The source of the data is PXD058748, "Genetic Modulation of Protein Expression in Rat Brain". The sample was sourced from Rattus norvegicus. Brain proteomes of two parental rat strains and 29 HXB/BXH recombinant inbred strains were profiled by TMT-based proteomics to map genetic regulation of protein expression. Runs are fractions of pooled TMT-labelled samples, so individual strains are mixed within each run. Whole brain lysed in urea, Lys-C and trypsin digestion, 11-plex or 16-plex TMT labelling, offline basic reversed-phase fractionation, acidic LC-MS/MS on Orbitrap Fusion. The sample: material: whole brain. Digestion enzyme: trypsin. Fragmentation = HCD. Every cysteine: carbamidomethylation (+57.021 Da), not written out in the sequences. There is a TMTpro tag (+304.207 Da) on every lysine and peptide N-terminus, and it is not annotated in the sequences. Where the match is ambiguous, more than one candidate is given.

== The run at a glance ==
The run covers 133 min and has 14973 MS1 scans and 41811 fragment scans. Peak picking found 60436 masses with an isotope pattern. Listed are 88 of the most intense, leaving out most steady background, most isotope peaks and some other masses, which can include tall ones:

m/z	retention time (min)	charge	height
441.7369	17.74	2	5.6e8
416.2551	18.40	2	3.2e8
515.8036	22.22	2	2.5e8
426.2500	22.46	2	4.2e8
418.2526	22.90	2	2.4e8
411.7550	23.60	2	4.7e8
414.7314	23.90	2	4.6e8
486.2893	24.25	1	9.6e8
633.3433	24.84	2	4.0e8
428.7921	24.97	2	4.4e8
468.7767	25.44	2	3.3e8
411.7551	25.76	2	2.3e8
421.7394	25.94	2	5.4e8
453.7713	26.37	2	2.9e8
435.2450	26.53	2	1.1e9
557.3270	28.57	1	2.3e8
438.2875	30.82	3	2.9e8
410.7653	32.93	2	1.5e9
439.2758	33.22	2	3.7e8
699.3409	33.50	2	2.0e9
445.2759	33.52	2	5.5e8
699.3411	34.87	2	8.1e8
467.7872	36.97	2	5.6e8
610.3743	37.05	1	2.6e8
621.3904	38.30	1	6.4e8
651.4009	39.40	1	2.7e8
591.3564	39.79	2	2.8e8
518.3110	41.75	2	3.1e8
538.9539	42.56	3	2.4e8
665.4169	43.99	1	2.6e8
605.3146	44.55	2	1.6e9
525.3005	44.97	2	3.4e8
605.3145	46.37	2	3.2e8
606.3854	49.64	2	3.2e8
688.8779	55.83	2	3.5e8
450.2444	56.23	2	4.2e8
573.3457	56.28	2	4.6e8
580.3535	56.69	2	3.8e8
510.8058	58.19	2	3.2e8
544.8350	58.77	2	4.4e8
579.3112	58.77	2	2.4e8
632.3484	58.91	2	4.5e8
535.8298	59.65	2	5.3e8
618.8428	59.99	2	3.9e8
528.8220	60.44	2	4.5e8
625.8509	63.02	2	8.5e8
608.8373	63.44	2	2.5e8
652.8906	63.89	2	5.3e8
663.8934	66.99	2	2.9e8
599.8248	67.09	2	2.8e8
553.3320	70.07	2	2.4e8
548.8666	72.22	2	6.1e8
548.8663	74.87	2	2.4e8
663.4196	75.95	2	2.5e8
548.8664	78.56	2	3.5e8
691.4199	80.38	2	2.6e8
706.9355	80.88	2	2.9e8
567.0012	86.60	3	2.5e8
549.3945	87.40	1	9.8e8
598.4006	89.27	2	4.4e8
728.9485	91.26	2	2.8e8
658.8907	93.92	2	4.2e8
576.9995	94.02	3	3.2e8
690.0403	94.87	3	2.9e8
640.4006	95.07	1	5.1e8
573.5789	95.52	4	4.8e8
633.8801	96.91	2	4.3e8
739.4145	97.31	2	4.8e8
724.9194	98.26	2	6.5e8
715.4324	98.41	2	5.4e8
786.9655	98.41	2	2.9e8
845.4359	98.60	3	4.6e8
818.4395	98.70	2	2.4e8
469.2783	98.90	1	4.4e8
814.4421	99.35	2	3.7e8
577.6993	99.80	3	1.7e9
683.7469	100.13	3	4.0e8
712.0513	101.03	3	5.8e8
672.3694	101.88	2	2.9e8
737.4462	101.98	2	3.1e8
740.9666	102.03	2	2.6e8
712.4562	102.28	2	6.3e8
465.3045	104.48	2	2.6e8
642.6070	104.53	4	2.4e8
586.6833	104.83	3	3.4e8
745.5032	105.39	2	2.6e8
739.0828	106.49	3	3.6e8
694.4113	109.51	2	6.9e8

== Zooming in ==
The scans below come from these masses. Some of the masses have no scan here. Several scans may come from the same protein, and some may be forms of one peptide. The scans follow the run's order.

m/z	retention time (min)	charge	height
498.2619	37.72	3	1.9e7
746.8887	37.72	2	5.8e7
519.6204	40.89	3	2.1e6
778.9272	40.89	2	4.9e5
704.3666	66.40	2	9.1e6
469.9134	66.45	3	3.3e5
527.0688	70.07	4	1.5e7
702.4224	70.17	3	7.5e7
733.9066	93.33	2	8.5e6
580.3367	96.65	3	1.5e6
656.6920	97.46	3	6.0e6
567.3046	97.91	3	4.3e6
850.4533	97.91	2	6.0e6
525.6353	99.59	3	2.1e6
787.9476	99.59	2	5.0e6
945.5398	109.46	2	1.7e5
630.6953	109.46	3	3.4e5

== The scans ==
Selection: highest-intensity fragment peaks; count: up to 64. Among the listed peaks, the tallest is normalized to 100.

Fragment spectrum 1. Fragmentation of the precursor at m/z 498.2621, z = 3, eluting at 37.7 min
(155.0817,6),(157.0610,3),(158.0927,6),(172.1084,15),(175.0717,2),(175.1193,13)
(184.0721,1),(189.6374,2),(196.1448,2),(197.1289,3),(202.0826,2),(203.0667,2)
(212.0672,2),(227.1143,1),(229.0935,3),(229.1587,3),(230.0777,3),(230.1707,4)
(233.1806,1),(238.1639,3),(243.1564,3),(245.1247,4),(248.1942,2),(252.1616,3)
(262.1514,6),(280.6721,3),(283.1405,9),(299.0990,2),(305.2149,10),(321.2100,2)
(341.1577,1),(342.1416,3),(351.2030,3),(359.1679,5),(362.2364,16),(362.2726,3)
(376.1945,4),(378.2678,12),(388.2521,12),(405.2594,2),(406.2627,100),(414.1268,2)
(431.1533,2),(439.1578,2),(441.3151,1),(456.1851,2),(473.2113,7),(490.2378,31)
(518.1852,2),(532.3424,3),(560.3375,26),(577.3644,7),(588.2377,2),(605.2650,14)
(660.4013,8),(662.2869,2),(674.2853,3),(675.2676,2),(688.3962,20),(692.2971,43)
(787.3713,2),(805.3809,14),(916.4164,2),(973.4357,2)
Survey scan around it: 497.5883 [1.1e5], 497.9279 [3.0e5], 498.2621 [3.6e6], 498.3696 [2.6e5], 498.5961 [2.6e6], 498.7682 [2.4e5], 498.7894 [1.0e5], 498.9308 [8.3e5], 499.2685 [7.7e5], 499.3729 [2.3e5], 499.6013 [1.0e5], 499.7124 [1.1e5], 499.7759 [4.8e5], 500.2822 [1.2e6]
Leading candidate: TPGQLSDNNSR (secure, 99%)
Peaks accounted for:
(155.0817,6) <internal-PG>,(157.0610,3) <none>,(158.0927,6) <y1-NH3+>,(172.1084,15) <none>,(175.0717,2) <internal-SD-CO>,(175.1193,13) <y1+>
(184.0721,1) <internal-NS-H2O>,(189.6374,2) <none>,(196.1448,2) <none>,(197.1289,3) <none>,(202.0826,2) <internal-NS>,(203.0667,2) <internal-SD>
(212.0672,2) <none>,(227.1143,1) <none>,(229.0935,3) <internal-NN>,(229.1587,3) <none>,(230.0777,3) <internal-DN>,(230.1707,4) <none>
(233.1806,1) <none>,(238.1639,3) <none>,(243.1564,3) <none>,(245.1247,4) <y2-NH3+>,(248.1942,2) <none>,(252.1616,3) <none>
(262.1514,6) <y2+>,(280.6721,3) <none>,(283.1405,9) <internal-PGQ>,(299.0990,2) <none>,(305.2149,10) <cleaved tag>,(321.2100,2) <none>
(341.1577,1) <none>,(342.1416,3) <none>,(351.2030,3) <none>,(359.1679,5) <y3-NH3+>,(362.2364,16) <none>,(362.2726,3) <none>
(376.1945,4) <y3+>,(378.2678,12) <a1+>,(388.2521,12) <none>,(405.2594,2) <none>,(406.2627,100) <b1+>,(414.1268,2) <none>
(431.1533,2) <internal-SDNN>,(439.1578,2) <none>,(441.3151,1) <none>,(456.1851,2) <none>,(473.2113,7) <y4-NH3+>,(490.2378,31) <y4+>
(518.1852,2) <none>,(532.3424,3) <a3+>,(560.3375,26) <b3+>,(577.3644,7) <none>,(588.2377,2) <y5-NH3+>,(605.2650,14) <y5+>
(660.4013,8) <a4+>,(662.2869,2) <none>,(674.2853,3) <y6-H2O+>,(675.2676,2) <y6-NH3+>,(688.3962,20) <b4+>,(692.2971,43) <y6+>
(787.3713,2) <y7-H2O+>,(805.3809,14) <y7+>,(916.4164,2) <y8-NH3+>,(973.4357,2) <y9-NH3+>

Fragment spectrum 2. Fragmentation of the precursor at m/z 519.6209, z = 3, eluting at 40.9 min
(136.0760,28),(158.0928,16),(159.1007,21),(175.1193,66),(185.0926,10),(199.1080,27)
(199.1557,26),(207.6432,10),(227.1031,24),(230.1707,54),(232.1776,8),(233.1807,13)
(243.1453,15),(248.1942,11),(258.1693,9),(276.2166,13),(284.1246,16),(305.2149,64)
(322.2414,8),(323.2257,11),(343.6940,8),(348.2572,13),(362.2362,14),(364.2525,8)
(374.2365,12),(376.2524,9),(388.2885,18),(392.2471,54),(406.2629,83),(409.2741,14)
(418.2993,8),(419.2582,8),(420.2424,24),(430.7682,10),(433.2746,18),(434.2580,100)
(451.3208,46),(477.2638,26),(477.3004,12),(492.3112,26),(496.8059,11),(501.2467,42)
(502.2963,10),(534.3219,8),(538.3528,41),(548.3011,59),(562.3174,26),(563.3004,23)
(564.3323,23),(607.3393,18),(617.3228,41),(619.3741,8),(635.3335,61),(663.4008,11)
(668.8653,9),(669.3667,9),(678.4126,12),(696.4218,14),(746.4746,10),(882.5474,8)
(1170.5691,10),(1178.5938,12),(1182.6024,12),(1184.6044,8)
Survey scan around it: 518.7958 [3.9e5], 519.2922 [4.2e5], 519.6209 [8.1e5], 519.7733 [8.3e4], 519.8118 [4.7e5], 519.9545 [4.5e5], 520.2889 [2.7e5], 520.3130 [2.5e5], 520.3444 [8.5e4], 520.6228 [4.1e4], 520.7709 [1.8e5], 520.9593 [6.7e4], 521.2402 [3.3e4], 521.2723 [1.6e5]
Leading candidate: DGASPEGTSK (probable, 95%)
Peaks accounted for:
(136.0760,28) <none>,(158.0928,16) <none>,(159.1007,21) <none>,(175.1193,66) <none>,(185.0926,10) <none>,(199.1080,27) <none>
(199.1557,26) <none>,(207.6432,10) <none>,(227.1031,24) <none>,(230.1707,54) <none>,(232.1776,8) <none>,(233.1807,13) <none>
(243.1453,15) <none>,(248.1942,11) <none>,(258.1693,9) <none>,(276.2166,13) <none>,(284.1246,16) <internal-PEG>,(305.2149,64) <cleaved tag>
(322.2414,8) <none>,(323.2257,11) <none>,(343.6940,8) <none>,(348.2572,13) <none>,(362.2362,14) <none>,(364.2525,8) <none>
(374.2365,12) <none>,(376.2524,9) <none>,(388.2885,18) <none>,(392.2471,54) <a1+>,(406.2629,83) <none>,(409.2741,14) <none>
(418.2993,8) <none>,(419.2582,8) <none>,(420.2424,24) <b1+>,(430.7682,10) <none>,(433.2746,18) <none>,(434.2580,100) <none>
(451.3208,46) <y1+>,(477.2638,26) <b2+>,(477.3004,12) <none>,(492.3112,26) <none>,(496.8059,11) <none>,(501.2467,42) <none>
(502.2963,10) <none>,(534.3219,8) <none>,(538.3528,41) <y2+>,(548.3011,59) <b3+>,(562.3174,26) <none>,(563.3004,23) <none>
(564.3323,23) <none>,(607.3393,18) <a4+>,(617.3228,41) <b4-H2O+>,(619.3741,8) <none>,(635.3335,61) <b4+>,(663.4008,11) <none>
(668.8653,9) <none>,(669.3667,9) <none>,(678.4126,12) <y4-H2O+>,(696.4218,14) <y4+>,(746.4746,10) <none>,(882.5474,8) <none>
(1170.5691,10) <none>,(1178.5938,12) <none>,(1182.6024,12) <none>,(1184.6044,8) <none>

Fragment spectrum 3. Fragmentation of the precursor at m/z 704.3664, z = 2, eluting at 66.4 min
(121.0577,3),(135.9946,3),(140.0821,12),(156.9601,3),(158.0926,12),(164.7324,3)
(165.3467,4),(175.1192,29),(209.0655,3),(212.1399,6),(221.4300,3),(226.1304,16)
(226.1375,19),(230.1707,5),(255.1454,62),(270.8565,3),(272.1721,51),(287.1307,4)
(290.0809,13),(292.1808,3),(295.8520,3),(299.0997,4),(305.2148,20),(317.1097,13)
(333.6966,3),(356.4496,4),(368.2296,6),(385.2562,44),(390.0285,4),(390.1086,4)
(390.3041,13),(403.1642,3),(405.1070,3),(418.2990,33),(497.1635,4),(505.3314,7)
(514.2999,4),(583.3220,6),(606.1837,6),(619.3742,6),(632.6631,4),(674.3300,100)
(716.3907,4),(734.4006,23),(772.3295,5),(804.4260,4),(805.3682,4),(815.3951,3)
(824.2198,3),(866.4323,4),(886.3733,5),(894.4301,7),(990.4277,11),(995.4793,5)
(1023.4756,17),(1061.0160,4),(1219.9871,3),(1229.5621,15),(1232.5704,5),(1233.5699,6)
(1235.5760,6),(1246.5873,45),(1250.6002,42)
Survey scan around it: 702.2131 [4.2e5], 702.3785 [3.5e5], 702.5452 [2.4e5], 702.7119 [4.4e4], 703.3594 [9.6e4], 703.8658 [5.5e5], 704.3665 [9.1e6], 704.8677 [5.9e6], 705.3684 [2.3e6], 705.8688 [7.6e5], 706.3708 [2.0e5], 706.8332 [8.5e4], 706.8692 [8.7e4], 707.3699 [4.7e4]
Leading candidate: ISNDCELPR (secure, 99%)
Peaks accounted for:
(121.0577,3) <none>,(135.9946,3) <none>,(140.0821,12) <none>,(156.9601,3) <none>,(158.0926,12) <y1-NH3+>,(164.7324,3) <none>
(165.3467,4) <none>,(175.1192,29) <y1+>,(209.0655,3) <none>,(212.1399,6) <none>,(221.4300,3) <none>,(226.1304,16) <none>
(226.1375,19) <none>,(230.1707,5) <none>,(255.1454,62) <y2-NH3+>,(270.8565,3) <none>,(272.1721,51) <y2+>,(287.1307,4) <none>
(290.0809,13) <internal-CE>,(292.1808,3) <none>,(295.8520,3) <none>,(299.0997,4) <internal-SND-H2O>,(305.2148,20) <cleaved tag>,(317.1097,13) <internal-SND>
(333.6966,3) <none>,(356.4496,4) <none>,(368.2296,6) <y3-NH3+>,(385.2562,44) <y3+>,(390.0285,4) <none>,(390.1086,4) <internal-NDC>
(390.3041,13) <a1+>,(403.1642,3) <internal-CEL>,(405.1070,3) <internal-DCE>,(418.2990,33) <b1+>,(497.1635,4) <none>,(505.3314,7) <b2+>
(514.2999,4) <y4+>,(583.3220,6) <none>,(606.1837,6) <none>,(619.3742,6) <b3+>,(632.6631,4) <none>,(674.3300,100) <y5+>
(716.3907,4) <b4-H2O+>,(734.4006,23) <b4+>,(772.3295,5) <y6-NH3+>,(804.4260,4) <none>,(805.3682,4) <none>,(815.3951,3) <none>
(824.2198,3) <none>,(866.4323,4) <a5+>,(886.3733,5) <y7-NH3+>,(894.4301,7) <b5+>,(990.4277,11) <y8+>,(995.4793,5) <a6+>
(1023.4756,17) <b6+>,(1061.0160,4) <none>,(1219.9871,3) <none>,(1229.5621,15) <none>,(1232.5704,5) <none>,(1233.5699,6) <none>
(1235.5760,6) <none>,(1246.5873,45) <none>,(1250.6002,42) <none>

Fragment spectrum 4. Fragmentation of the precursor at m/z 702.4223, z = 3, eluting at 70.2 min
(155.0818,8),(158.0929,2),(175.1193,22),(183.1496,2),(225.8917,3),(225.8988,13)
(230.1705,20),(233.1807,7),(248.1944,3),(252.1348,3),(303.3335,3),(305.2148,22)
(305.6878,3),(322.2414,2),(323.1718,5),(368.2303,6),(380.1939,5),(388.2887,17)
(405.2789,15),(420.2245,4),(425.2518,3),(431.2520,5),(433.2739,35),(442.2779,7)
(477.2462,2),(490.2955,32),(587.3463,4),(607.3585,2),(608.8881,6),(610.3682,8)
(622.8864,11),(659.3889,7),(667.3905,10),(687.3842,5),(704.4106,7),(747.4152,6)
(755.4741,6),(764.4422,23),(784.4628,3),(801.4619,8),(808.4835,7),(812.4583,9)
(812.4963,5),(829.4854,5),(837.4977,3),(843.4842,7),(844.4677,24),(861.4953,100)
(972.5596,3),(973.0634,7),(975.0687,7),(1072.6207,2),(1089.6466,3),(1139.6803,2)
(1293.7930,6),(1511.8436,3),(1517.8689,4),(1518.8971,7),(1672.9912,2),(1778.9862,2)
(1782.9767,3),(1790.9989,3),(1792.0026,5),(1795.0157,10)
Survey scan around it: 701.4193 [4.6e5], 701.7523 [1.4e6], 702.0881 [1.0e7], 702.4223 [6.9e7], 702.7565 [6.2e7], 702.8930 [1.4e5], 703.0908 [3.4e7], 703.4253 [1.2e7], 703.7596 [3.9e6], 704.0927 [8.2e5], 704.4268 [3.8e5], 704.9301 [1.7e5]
Leading candidate: QGPPQKPPGPAGPIR (secure, 99%)
Peaks accounted for:
(155.0818,8) <internal-GP>,(158.0929,2) <y1-NH3+>,(175.1193,22) <y1+>,(183.1496,2) <none>,(225.8917,3) <none>,(225.8988,13) <none>
(230.1705,20) <none>,(233.1807,7) <none>,(248.1944,3) <none>,(252.1348,3) <internal-GPP>,(303.3335,3) <none>,(305.2148,22) <cleaved tag>
(305.6878,3) <y6++>,(322.2414,2) <none>,(323.1718,5) <internal-PPQ>,(368.2303,6) <y3-NH3+>,(380.1939,5) <internal-GPPQ>,(388.2887,17) <none>
(405.2789,15) <a1+>,(420.2245,4) <internal-PPGPA>,(425.2518,3) <y4-NH3+>,(431.2520,5) <y9++>,(433.2739,35) <b1+>,(442.2779,7) <y4+>
(477.2462,2) <internal-PPGPAG>,(490.2955,32) <b2+>,(587.3463,4) <b3+>,(607.3585,2) <none>,(608.8881,6) <none>,(610.3682,8) <y6+>
(622.8864,11) <b6++>,(659.3889,7) <none>,(667.3905,10) <y7+>,(687.3842,5) <none>,(704.4106,7) <none>,(747.4152,6) <y8-NH3+>
(755.4741,6) <internal-PPQK>,(764.4422,23) <y8+>,(784.4628,3) <a5+>,(801.4619,8) <none>,(808.4835,7) <y13++>,(812.4583,9) <b5+>
(812.4963,5) <none>,(829.4854,5) <none>,(837.4977,3) <none>,(843.4842,7) <none>,(844.4677,24) <y9-NH3+>,(861.4953,100) <y9+>
(972.5596,3) <none>,(973.0634,7) <none>,(975.0687,7) <none>,(1072.6207,2) <none>,(1089.6466,3) <none>,(1139.6803,2) <none>
(1293.7930,6) <y10+>,(1511.8436,3) <none>,(1517.8689,4) <none>,(1518.8971,7) <y12+>,(1672.9912,2) <y14+>,(1778.9862,2) <none>
(1782.9767,3) <none>,(1790.9989,3) <none>,(1792.0026,5) <none>,(1795.0157,10) <none>

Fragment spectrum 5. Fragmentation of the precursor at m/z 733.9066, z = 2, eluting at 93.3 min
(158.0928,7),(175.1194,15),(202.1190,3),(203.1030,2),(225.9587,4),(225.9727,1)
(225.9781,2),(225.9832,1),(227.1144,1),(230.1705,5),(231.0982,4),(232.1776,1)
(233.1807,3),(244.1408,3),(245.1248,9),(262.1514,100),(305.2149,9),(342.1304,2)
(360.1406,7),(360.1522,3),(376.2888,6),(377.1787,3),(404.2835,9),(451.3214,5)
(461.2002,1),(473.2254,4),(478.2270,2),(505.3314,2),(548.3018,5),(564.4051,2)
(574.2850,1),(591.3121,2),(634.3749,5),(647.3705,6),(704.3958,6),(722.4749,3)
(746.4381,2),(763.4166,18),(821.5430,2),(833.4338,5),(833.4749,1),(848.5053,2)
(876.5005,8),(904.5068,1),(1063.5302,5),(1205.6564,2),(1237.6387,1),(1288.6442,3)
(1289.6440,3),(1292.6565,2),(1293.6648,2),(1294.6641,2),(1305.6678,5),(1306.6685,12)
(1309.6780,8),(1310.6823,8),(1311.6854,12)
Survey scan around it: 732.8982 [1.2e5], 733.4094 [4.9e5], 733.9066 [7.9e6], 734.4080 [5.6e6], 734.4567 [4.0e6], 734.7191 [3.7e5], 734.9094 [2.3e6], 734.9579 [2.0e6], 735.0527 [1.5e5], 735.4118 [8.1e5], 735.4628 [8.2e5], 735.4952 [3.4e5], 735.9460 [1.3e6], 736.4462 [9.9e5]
Leading candidate: VTEELLTDSR (secure, 99%)
Peaks accounted for:
(158.0928,7) <y1-NH3+>,(175.1194,15) <y1+>,(202.1190,3) <none>,(203.1030,2) <internal-TE-CO>,(225.9587,4) <none>,(225.9727,1) <none>
(225.9781,2) <none>,(225.9832,1) <none>,(227.1144,1) <none>,(230.1705,5) <none>,(231.0982,4) <internal-TE>,(232.1776,1) <none>
(233.1807,3) <none>,(244.1408,3) <y2-H2O+>,(245.1248,9) <y2-NH3+>,(262.1514,100) <y2+>,(305.2149,9) <cleaved tag>,(342.1304,2) <internal-TEE-H2O>
(360.1406,7) <internal-TEE>,(360.1522,3) <y3-NH3+>,(376.2888,6) <a1+>,(377.1787,3) <y3+>,(404.2835,9) <b1+>,(451.3214,5) <none>
(461.2002,1) <y4-NH3+>,(473.2254,4) <internal-TEEL>,(478.2270,2) <y4+>,(505.3314,2) <b2+>,(548.3018,5) <none>,(564.4051,2) <none>
(574.2850,1) <y5-NH3+>,(591.3121,2) <y5+>,(634.3749,5) <b3+>,(647.3705,6) <none>,(704.3958,6) <y6+>,(722.4749,3) <none>
(746.4381,2) <none>,(763.4166,18) <b4+>,(821.5430,2) <none>,(833.4338,5) <y7+>,(833.4749,1) <none>,(848.5053,2) <a5+>
(876.5005,8) <b5+>,(904.5068,1) <none>,(1063.5302,5) <y9+>,(1205.6564,2) <b8+>,(1237.6387,1) <none>,(1288.6442,3) <none>
(1289.6440,3) <none>,(1292.6565,2) <none>,(1293.6648,2) <none>,(1294.6641,2) <none>,(1305.6678,5) <none>,(1306.6685,12) <none>
(1309.6780,8) <none>,(1310.6823,8) <none>,(1311.6854,12) <none>

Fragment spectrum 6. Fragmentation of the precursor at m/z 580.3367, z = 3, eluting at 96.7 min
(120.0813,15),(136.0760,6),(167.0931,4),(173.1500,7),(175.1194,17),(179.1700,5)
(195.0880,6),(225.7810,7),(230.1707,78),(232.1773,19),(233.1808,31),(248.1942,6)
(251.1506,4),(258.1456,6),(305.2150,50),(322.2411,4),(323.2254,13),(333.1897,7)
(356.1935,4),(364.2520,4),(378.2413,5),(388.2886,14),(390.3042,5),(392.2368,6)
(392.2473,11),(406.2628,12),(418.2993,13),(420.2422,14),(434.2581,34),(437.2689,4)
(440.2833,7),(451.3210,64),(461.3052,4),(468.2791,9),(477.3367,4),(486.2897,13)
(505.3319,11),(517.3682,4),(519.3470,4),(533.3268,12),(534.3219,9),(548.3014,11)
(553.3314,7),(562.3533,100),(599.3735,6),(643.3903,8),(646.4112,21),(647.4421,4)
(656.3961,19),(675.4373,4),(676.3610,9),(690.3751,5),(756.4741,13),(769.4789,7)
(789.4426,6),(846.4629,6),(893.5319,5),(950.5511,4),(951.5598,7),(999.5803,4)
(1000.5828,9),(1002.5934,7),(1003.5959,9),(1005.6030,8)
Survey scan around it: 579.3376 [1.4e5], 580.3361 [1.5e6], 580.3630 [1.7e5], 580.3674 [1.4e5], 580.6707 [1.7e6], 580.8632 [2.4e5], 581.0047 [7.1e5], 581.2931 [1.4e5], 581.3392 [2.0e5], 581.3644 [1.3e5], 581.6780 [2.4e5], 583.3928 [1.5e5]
Leading candidate: DQQLGHLQNLLR (probable, 90%)
Peaks accounted for:
(120.0813,15) <none>,(136.0760,6) <none>,(167.0931,4) <none>,(173.1500,7) <none>,(175.1194,17) <y1+>,(179.1700,5) <none>
(195.0880,6) <none>,(225.7810,7) <none>,(230.1707,78) <none>,(232.1773,19) <none>,(233.1808,31) <none>,(248.1942,6) <none>
(251.1506,4) <none>,(258.1456,6) <none>,(305.2150,50) <cleaved tag>,(322.2411,4) <none>,(323.2254,13) <none>,(333.1897,7) <none>
(356.1935,4) <none>,(364.2520,4) <none>,(378.2413,5) <none>,(388.2886,14) <none>,(390.3042,5) <none>,(392.2368,6) <none>
(392.2473,11) <a1+>,(406.2628,12) <none>,(418.2993,13) <none>,(420.2422,14) <b1+>,(434.2581,34) <none>,(437.2689,4) <none>
(440.2833,7) <none>,(451.3210,64) <none>,(461.3052,4) <none>,(468.2791,9) <none>,(477.3367,4) <none>,(486.2897,13) <none>
(505.3319,11) <none>,(517.3682,4) <none>,(519.3470,4) <none>,(533.3268,12) <none>,(534.3219,9) <none>,(548.3014,11) <b2+>
(553.3314,7) <none>,(562.3533,100) <none>,(599.3735,6) <none>,(643.3903,8) <y5+>,(646.4112,21) <none>,(647.4421,4) <none>
(656.3961,19) <none>,(675.4373,4) <none>,(676.3610,9) <b3+>,(690.3751,5) <none>,(756.4741,13) <y6+>,(769.4789,7) <none>
(789.4426,6) <b4+>,(846.4629,6) <b5+>,(893.5319,5) <y7+>,(950.5511,4) <y8+>,(951.5598,7) <none>,(999.5803,4) <none>
(1000.5828,9) <none>,(1002.5934,7) <none>,(1003.5959,9) <none>,(1005.6030,8) <none>

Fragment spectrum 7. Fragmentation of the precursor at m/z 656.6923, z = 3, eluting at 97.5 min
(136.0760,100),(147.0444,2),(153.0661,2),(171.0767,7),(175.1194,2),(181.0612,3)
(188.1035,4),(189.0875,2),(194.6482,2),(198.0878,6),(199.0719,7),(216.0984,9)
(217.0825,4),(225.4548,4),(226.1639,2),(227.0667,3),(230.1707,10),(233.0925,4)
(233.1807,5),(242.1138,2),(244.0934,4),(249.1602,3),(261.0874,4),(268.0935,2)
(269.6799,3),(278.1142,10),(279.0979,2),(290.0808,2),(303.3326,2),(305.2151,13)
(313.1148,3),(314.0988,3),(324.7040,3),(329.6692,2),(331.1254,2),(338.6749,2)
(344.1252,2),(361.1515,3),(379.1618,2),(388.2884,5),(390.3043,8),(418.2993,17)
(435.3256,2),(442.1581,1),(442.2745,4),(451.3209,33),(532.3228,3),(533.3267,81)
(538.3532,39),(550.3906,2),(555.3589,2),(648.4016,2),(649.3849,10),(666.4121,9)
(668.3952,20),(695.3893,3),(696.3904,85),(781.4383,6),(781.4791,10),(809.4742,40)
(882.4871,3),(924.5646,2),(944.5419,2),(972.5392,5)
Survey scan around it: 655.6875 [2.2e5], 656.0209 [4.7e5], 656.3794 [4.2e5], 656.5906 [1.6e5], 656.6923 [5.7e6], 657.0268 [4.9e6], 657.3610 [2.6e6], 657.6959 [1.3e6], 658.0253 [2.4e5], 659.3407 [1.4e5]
Leading candidate: IDYIYNTDQSK (secure, 99%)
Peaks accounted for:
(136.0760,100) <Imm-Y>,(147.0444,2) <none>,(153.0661,2) <none>,(171.0767,7) <none>,(175.1194,2) <none>,(181.0612,3) <none>
(188.1035,4) <internal-NT-CO>,(189.0875,2) <internal-TD-CO>,(194.6482,2) <none>,(198.0878,6) <internal-NT-H2O>,(199.0719,7) <internal-TD-H2O>,(216.0984,9) <internal-NT>
(217.0825,4) <internal-TD>,(225.4548,4) <none>,(226.1639,2) <y1++>,(227.0667,3) <none>,(230.1707,10) <none>,(233.0925,4) <none>
(233.1807,5) <none>,(242.1138,2) <none>,(244.0934,4) <internal-DQ>,(249.1602,3) <none>,(261.0874,4) <none>,(268.0935,2) <none>
(269.6799,3) <y2++>,(278.1142,10) <internal-YN>,(279.0979,2) <internal-DY>,(290.0808,2) <none>,(303.3326,2) <none>,(305.2151,13) <cleaved tag>
(313.1148,3) <internal-NTD-H2O>,(314.0988,3) <none>,(324.7040,3) <y3-H2O++>,(329.6692,2) <none>,(331.1254,2) <internal-NTD>,(338.6749,2) <none>
(344.1252,2) <none>,(361.1515,3) <internal-YNT-H2O>,(379.1618,2) <internal-YNT>,(388.2884,5) <none>,(390.3043,8) <a1+>,(418.2993,17) <b1+>
(435.3256,2) <none>,(442.1581,1) <none>,(442.2745,4) <none>,(451.3209,33) <y1+>,(532.3228,3) <none>,(533.3267,81) <b2+>
(538.3532,39) <y2+>,(550.3906,2) <none>,(555.3589,2) <none>,(648.4016,2) <y3-H2O+>,(649.3849,10) <y3-NH3+>,(666.4121,9) <y3+>
(668.3952,20) <a3+>,(695.3893,3) <none>,(696.3904,85) <b3+>,(781.4383,6) <y4+>,(781.4791,10) <a4+>,(809.4742,40) <b4+>
(882.4871,3) <y5+>,(924.5646,2) <none>,(944.5419,2) <a5+>,(972.5392,5) <b5+>

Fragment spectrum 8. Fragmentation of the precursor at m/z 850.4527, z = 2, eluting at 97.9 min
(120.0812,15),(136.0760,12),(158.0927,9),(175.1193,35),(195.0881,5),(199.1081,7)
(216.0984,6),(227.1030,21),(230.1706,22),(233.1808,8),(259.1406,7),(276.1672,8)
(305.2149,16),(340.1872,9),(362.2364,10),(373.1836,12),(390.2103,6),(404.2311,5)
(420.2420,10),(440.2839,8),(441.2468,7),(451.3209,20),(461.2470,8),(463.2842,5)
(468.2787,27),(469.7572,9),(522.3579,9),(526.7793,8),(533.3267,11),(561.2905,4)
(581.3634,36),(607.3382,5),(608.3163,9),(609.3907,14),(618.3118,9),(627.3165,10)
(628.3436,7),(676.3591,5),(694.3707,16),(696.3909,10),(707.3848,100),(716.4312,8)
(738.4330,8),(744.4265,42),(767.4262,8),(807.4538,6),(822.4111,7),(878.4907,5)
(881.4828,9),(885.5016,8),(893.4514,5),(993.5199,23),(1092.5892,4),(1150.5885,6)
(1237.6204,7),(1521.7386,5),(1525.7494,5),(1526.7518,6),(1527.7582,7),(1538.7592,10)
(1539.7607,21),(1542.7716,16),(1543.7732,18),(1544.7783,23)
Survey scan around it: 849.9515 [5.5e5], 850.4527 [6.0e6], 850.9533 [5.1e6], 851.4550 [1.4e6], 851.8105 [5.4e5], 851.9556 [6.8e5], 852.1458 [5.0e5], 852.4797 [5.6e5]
Leading candidate: GTSGSLADVFANTR (secure, 99%)
Peaks accounted for:
(120.0812,15) <Imm-F>,(136.0760,12) <none>,(158.0927,9) <y1-NH3+>,(175.1193,35) <y1+>,(195.0881,5) <none>,(199.1081,7) <none>
(216.0984,6) <none>,(227.1030,21) <none>,(230.1706,22) <none>,(233.1808,8) <none>,(259.1406,7) <y2-NH3+>,(276.1672,8) <y2+>
(305.2149,16) <cleaved tag>,(340.1872,9) <none>,(362.2364,10) <b1+>,(373.1836,12) <y3-NH3+>,(390.2103,6) <y3+>,(404.2311,5) <none>
(420.2420,10) <none>,(440.2839,8) <none>,(441.2468,7) <none>,(451.3209,20) <none>,(461.2470,8) <y4+>,(463.2842,5) <b2+>
(468.2787,27) <none>,(469.7572,9) <none>,(522.3579,9) <none>,(526.7793,8) <none>,(533.3267,11) <none>,(561.2905,4) <none>
(581.3634,36) <none>,(607.3382,5) <b4+>,(608.3163,9) <y5+>,(609.3907,14) <none>,(618.3118,9) <none>,(627.3165,10) <none>
(628.3436,7) <none>,(676.3591,5) <b5-H2O+>,(694.3707,16) <b5+>,(696.3909,10) <none>,(707.3848,100) <y6+>,(716.4312,8) <none>
(738.4330,8) <none>,(744.4265,42) <none>,(767.4262,8) <none>,(807.4538,6) <b6+>,(822.4111,7) <y7+>,(878.4907,5) <b7+>
(881.4828,9) <none>,(885.5016,8) <none>,(893.4514,5) <y8+>,(993.5199,23) <b8+>,(1092.5892,4) <b9+>,(1150.5885,6) <y11+>
(1237.6204,7) <y12+>,(1521.7386,5) <none>,(1525.7494,5) <none>,(1526.7518,6) <none>,(1527.7582,7) <none>,(1538.7592,10) <none>
(1539.7607,21) <none>,(1542.7716,16) <none>,(1543.7732,18) <none>,(1544.7783,23) <none>

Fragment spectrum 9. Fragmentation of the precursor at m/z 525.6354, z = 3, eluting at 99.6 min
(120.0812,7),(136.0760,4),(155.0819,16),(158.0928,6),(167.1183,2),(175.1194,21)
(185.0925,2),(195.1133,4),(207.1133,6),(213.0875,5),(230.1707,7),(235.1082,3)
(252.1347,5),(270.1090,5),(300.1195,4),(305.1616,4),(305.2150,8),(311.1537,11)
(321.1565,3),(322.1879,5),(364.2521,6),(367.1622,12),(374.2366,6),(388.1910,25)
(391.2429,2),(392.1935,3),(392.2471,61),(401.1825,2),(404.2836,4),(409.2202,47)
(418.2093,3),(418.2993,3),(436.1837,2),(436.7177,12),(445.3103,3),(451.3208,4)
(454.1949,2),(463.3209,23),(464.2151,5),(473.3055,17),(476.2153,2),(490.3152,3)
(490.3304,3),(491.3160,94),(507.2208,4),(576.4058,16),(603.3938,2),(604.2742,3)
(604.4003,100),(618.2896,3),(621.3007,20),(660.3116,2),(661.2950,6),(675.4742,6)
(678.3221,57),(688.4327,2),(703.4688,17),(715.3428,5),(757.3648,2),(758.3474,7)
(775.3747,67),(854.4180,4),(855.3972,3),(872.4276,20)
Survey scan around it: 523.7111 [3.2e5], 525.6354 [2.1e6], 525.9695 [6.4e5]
Leading candidate: SVLVPPGPDSFR (secure, 99%)
Peaks accounted for:
(120.0812,7) <Imm-F>,(136.0760,4) <none>,(155.0819,16) <internal-PG>,(158.0928,6) <y1-NH3+>,(167.1183,2) <internal-PP-CO>,(175.1194,21) <y1+>
(185.0925,2) <internal-PD-CO>,(195.1133,4) <internal-PP>,(207.1133,6) <internal-SF-CO>,(213.0875,5) <internal-PD>,(230.1707,7) <none>,(235.1082,3) <internal-SF>
(252.1347,5) <internal-PPG>,(270.1090,5) <internal-GPD>,(300.1195,4) <internal-PDS>,(305.1616,4) <y2-NH3+>,(305.2150,8) <cleaved tag>,(311.1537,11) <y5++>
(321.1565,3) <none>,(322.1879,5) <y2+>,(364.2521,6) <a1+>,(367.1622,12) <internal-PGPD>,(374.2366,6) <none>,(388.1910,25) <y7++>
(391.2429,2) <none>,(392.1935,3) <y3-NH3+>,(392.2471,61) <b1+>,(401.1825,2) <none>,(404.2836,4) <none>,(409.2202,47) <y3+>
(418.2093,3) <none>,(418.2993,3) <none>,(436.1837,2) <none>,(436.7177,12) <y8++>,(445.3103,3) <none>,(451.3208,4) <none>
(454.1949,2) <internal-PGPDS>,(463.3209,23) <a2+>,(464.2151,5) <internal-PPGPD>,(473.3055,17) <b2-H2O+>,(476.2153,2) <none>,(490.3152,3) <none>
(490.3304,3) <none>,(491.3160,94) <b2+>,(507.2208,4) <y4-NH3+>,(576.4058,16) <a3+>,(603.3938,2) <none>,(604.2742,3) <y5-NH3+>
(604.4003,100) <b3+>,(618.2896,3) <none>,(621.3007,20) <y5+>,(660.3116,2) <y6-H2O+>,(661.2950,6) <y6-NH3+>,(675.4742,6) <a4+>
(678.3221,57) <y6+>,(688.4327,2) <none>,(703.4688,17) <b4+>,(715.3428,5) <none>,(757.3648,2) <y7-H2O+>,(758.3474,7) <y7-NH3+>
(775.3747,67) <y7+>,(854.4180,4) <y8-H2O+>,(855.3972,3) <y8-NH3+>,(872.4276,20) <y8+>

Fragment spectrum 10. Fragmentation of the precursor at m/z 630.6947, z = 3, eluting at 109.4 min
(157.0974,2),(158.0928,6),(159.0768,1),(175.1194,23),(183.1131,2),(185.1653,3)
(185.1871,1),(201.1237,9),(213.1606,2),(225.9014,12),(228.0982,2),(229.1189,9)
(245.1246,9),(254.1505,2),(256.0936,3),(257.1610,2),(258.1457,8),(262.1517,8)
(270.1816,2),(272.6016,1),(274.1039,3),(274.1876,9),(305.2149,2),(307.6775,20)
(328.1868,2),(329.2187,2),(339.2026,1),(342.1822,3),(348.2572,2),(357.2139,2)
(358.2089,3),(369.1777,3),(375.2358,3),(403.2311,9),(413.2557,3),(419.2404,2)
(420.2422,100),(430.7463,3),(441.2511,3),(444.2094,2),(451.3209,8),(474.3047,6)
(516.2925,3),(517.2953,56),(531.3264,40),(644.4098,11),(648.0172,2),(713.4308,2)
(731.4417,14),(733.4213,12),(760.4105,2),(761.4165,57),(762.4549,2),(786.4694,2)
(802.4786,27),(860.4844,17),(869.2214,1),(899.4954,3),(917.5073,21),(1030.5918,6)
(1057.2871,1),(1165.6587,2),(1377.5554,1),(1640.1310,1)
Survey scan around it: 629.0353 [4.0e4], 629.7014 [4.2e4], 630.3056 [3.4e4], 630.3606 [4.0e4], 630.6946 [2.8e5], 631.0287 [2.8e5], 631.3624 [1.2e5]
Leading candidate: DPPFVLDASLGVISR (secure, 99%)
Peaks accounted for:
(157.0974,2) <internal-GV>,(158.0928,6) <y1-NH3+>,(159.0768,1) <internal-AS>,(175.1194,23) <y1+>,(183.1131,2) <internal-SL-H2O>,(185.1653,3) <internal-VL-CO>
(185.1871,1) <none>,(201.1237,9) <internal-SL>,(213.1606,2) <internal-VL>,(225.9014,12) <none>,(228.0982,2) <none>,(229.1189,9) <internal-LD>
(245.1246,9) <y2-NH3+>,(254.1505,2) <none>,(256.0936,3) <internal-DAS-H2O>,(257.1610,2) <y5-H2O++>,(258.1457,8) <internal-SLG>,(262.1517,8) <y2+>
(270.1816,2) <internal-LGV>,(272.6016,1) <none>,(274.1039,3) <internal-DAS>,(274.1876,9) <none>,(305.2149,2) <cleaved tag>,(307.6775,20) <none>
(328.1868,2) <internal-VLD>,(329.2187,2) <none>,(339.2026,1) <none>,(342.1822,3) <internal-PPF>,(348.2572,2) <none>,(357.2139,2) <internal-SLGV>
(358.2089,3) <y3-NH3+>,(369.1777,3) <none>,(375.2358,3) <y3+>,(403.2311,9) <none>,(413.2557,3) <none>,(419.2404,2) <none>
(420.2422,100) <b1+>,(430.7463,3) <none>,(441.2511,3) <internal-PPFV>,(444.2094,2) <none>,(451.3209,8) <none>,(474.3047,6) <y4+>
(516.2925,3) <none>,(517.2953,56) <b2+>,(531.3264,40) <y5+>,(644.4098,11) <y6+>,(648.0172,2) <none>,(713.4308,2) <y7-H2O+>
(731.4417,14) <y7+>,(733.4213,12) <a4+>,(760.4105,2) <none>,(761.4165,57) <b4+>,(762.4549,2) <none>,(786.4694,2) <none>
(802.4786,27) <y8+>,(860.4844,17) <b5+>,(869.2214,1) <none>,(899.4954,3) <y9-H2O+>,(917.5073,21) <y9+>,(1030.5918,6) <y10+>
(1057.2871,1) <none>,(1165.6587,2) <none>,(1377.5554,1) <none>,(1640.1310,1) <none>

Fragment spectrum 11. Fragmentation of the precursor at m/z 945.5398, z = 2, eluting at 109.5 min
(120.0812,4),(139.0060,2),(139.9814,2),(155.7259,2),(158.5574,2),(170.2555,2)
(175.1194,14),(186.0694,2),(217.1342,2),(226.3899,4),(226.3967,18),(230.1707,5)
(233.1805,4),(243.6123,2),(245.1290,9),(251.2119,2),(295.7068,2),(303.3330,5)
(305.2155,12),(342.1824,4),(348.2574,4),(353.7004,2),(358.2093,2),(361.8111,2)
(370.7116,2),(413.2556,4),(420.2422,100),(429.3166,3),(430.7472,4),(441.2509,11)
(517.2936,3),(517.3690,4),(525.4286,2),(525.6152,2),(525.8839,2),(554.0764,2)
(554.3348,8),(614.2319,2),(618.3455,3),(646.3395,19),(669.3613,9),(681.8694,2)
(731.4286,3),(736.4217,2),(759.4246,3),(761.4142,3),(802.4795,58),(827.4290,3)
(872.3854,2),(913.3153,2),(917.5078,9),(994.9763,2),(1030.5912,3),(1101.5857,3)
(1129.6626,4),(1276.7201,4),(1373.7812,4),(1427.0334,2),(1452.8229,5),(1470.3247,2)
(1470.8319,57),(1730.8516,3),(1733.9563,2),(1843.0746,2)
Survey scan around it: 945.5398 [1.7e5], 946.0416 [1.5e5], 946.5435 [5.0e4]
The same neutral mass as scan 10, in a different charge state and at about the same time. Shared peaks include that scan's b1+, b2+, b4+, y1+, y8+, y9+ and y10+.
Leading candidate: DPPFVLDASLGVISR (secure, 99%)
Peaks accounted for:
(120.0812,4) <Imm-F>,(139.0060,2) <none>,(139.9814,2) <none>,(155.7259,2) <none>,(158.5574,2) <none>,(170.2555,2) <none>
(175.1194,14) <y1+>,(186.0694,2) <none>,(217.1342,2) <internal-PF-CO>,(226.3899,4) <none>,(226.3967,18) <none>,(230.1707,5) <none>
(233.1805,4) <none>,(243.6123,2) <none>,(245.1290,9) <internal-PF>,(251.2119,2) <none>,(295.7068,2) <none>,(303.3330,5) <none>
(305.2155,12) <cleaved tag>,(342.1824,4) <internal-PPF>,(348.2574,4) <none>,(353.7004,2) <none>,(358.2093,2) <y3-NH3+>,(361.8111,2) <none>
(370.7116,2) <none>,(413.2556,4) <none>,(420.2422,100) <b1+>,(429.3166,3) <none>,(430.7472,4) <none>,(441.2509,11) <internal-PPFV>
(517.2936,3) <b2+>,(517.3690,4) <none>,(525.4286,2) <none>,(525.6152,2) <none>,(525.8839,2) <none>,(554.0764,2) <none>
(554.3348,8) <internal-PPFVL>,(614.2319,2) <none>,(618.3455,3) <none>,(646.3395,19) <none>,(669.3613,9) <internal-PPFVLD>,(681.8694,2) <none>
(731.4286,3) <none>,(736.4217,2) <none>,(759.4246,3) <none>,(761.4142,3) <b4+>,(802.4795,58) <y8+>,(827.4290,3) <none>
(872.3854,2) <none>,(913.3153,2) <none>,(917.5078,9) <y9+>,(994.9763,2) <none>,(1030.5912,3) <y10+>,(1101.5857,3) <none>
(1129.6626,4) <y11+>,(1276.7201,4) <y12+>,(1373.7812,4) <y13+>,(1427.0334,2) <none>,(1452.8229,5) <y14-H2O+>,(1470.3247,2) <none>
(1470.8319,57) <y14+>,(1730.8516,3) <none>,(1733.9563,2) <none>,(1843.0746,2) <none>

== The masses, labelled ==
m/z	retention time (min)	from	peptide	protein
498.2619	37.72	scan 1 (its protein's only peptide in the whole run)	TPGQLSDNNSR	Vps26b (rests on one peptide)
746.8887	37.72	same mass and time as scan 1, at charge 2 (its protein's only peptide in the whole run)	TPGQLSDNNSR	Vps26b (rests on one peptide)
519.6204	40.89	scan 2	DGASPEGTSK	Adgrl3
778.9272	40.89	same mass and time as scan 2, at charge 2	DGASPEGTSK	Adgrl3
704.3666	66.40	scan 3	ISNDCELPR	Scn2a
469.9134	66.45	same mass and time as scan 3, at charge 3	ISNDCELPR	Scn2a
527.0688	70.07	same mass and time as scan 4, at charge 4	QGPPQKPPGPAGPIR	Syn1
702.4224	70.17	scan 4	QGPPQKPPGPAGPIR	Syn1
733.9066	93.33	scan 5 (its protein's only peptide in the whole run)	VTEELLTDSR	Srp68 (rests on one peptide)
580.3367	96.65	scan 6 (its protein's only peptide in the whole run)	DQQLGHLQNLLR	Golgb1 (rests on one peptide)
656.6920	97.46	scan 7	IDYIYNTDQSK	Adgrl3
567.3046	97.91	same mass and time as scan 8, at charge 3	GTSGSLADVFANTR	Dip2b
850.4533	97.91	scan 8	GTSGSLADVFANTR	Dip2b
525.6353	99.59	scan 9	SVLVPPGPDSFR	Scn2a
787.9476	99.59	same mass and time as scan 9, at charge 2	SVLVPPGPDSFR	Scn2a
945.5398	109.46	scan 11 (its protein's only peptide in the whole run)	DPPFVLDASLGVISR	Mtmr2 (rests on one peptide)
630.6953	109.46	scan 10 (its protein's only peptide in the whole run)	DPPFVLDASLGVISR	Mtmr2 (rests on one peptide)

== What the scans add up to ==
- Scans 2 and 7: 2 peptides of Adhesion G protein-coupled receptor L3 (Adgrl3, Q9Z173). These scans cover residues 407-417 and 1532-1541 of its 1550 residues.
- Scans 3 and 9: 2 peptides of Sodium channel protein type 2 subunit alpha (Scn2a, P04775). These scans cover residues 4-15 and 914-922 of its 2005 residues.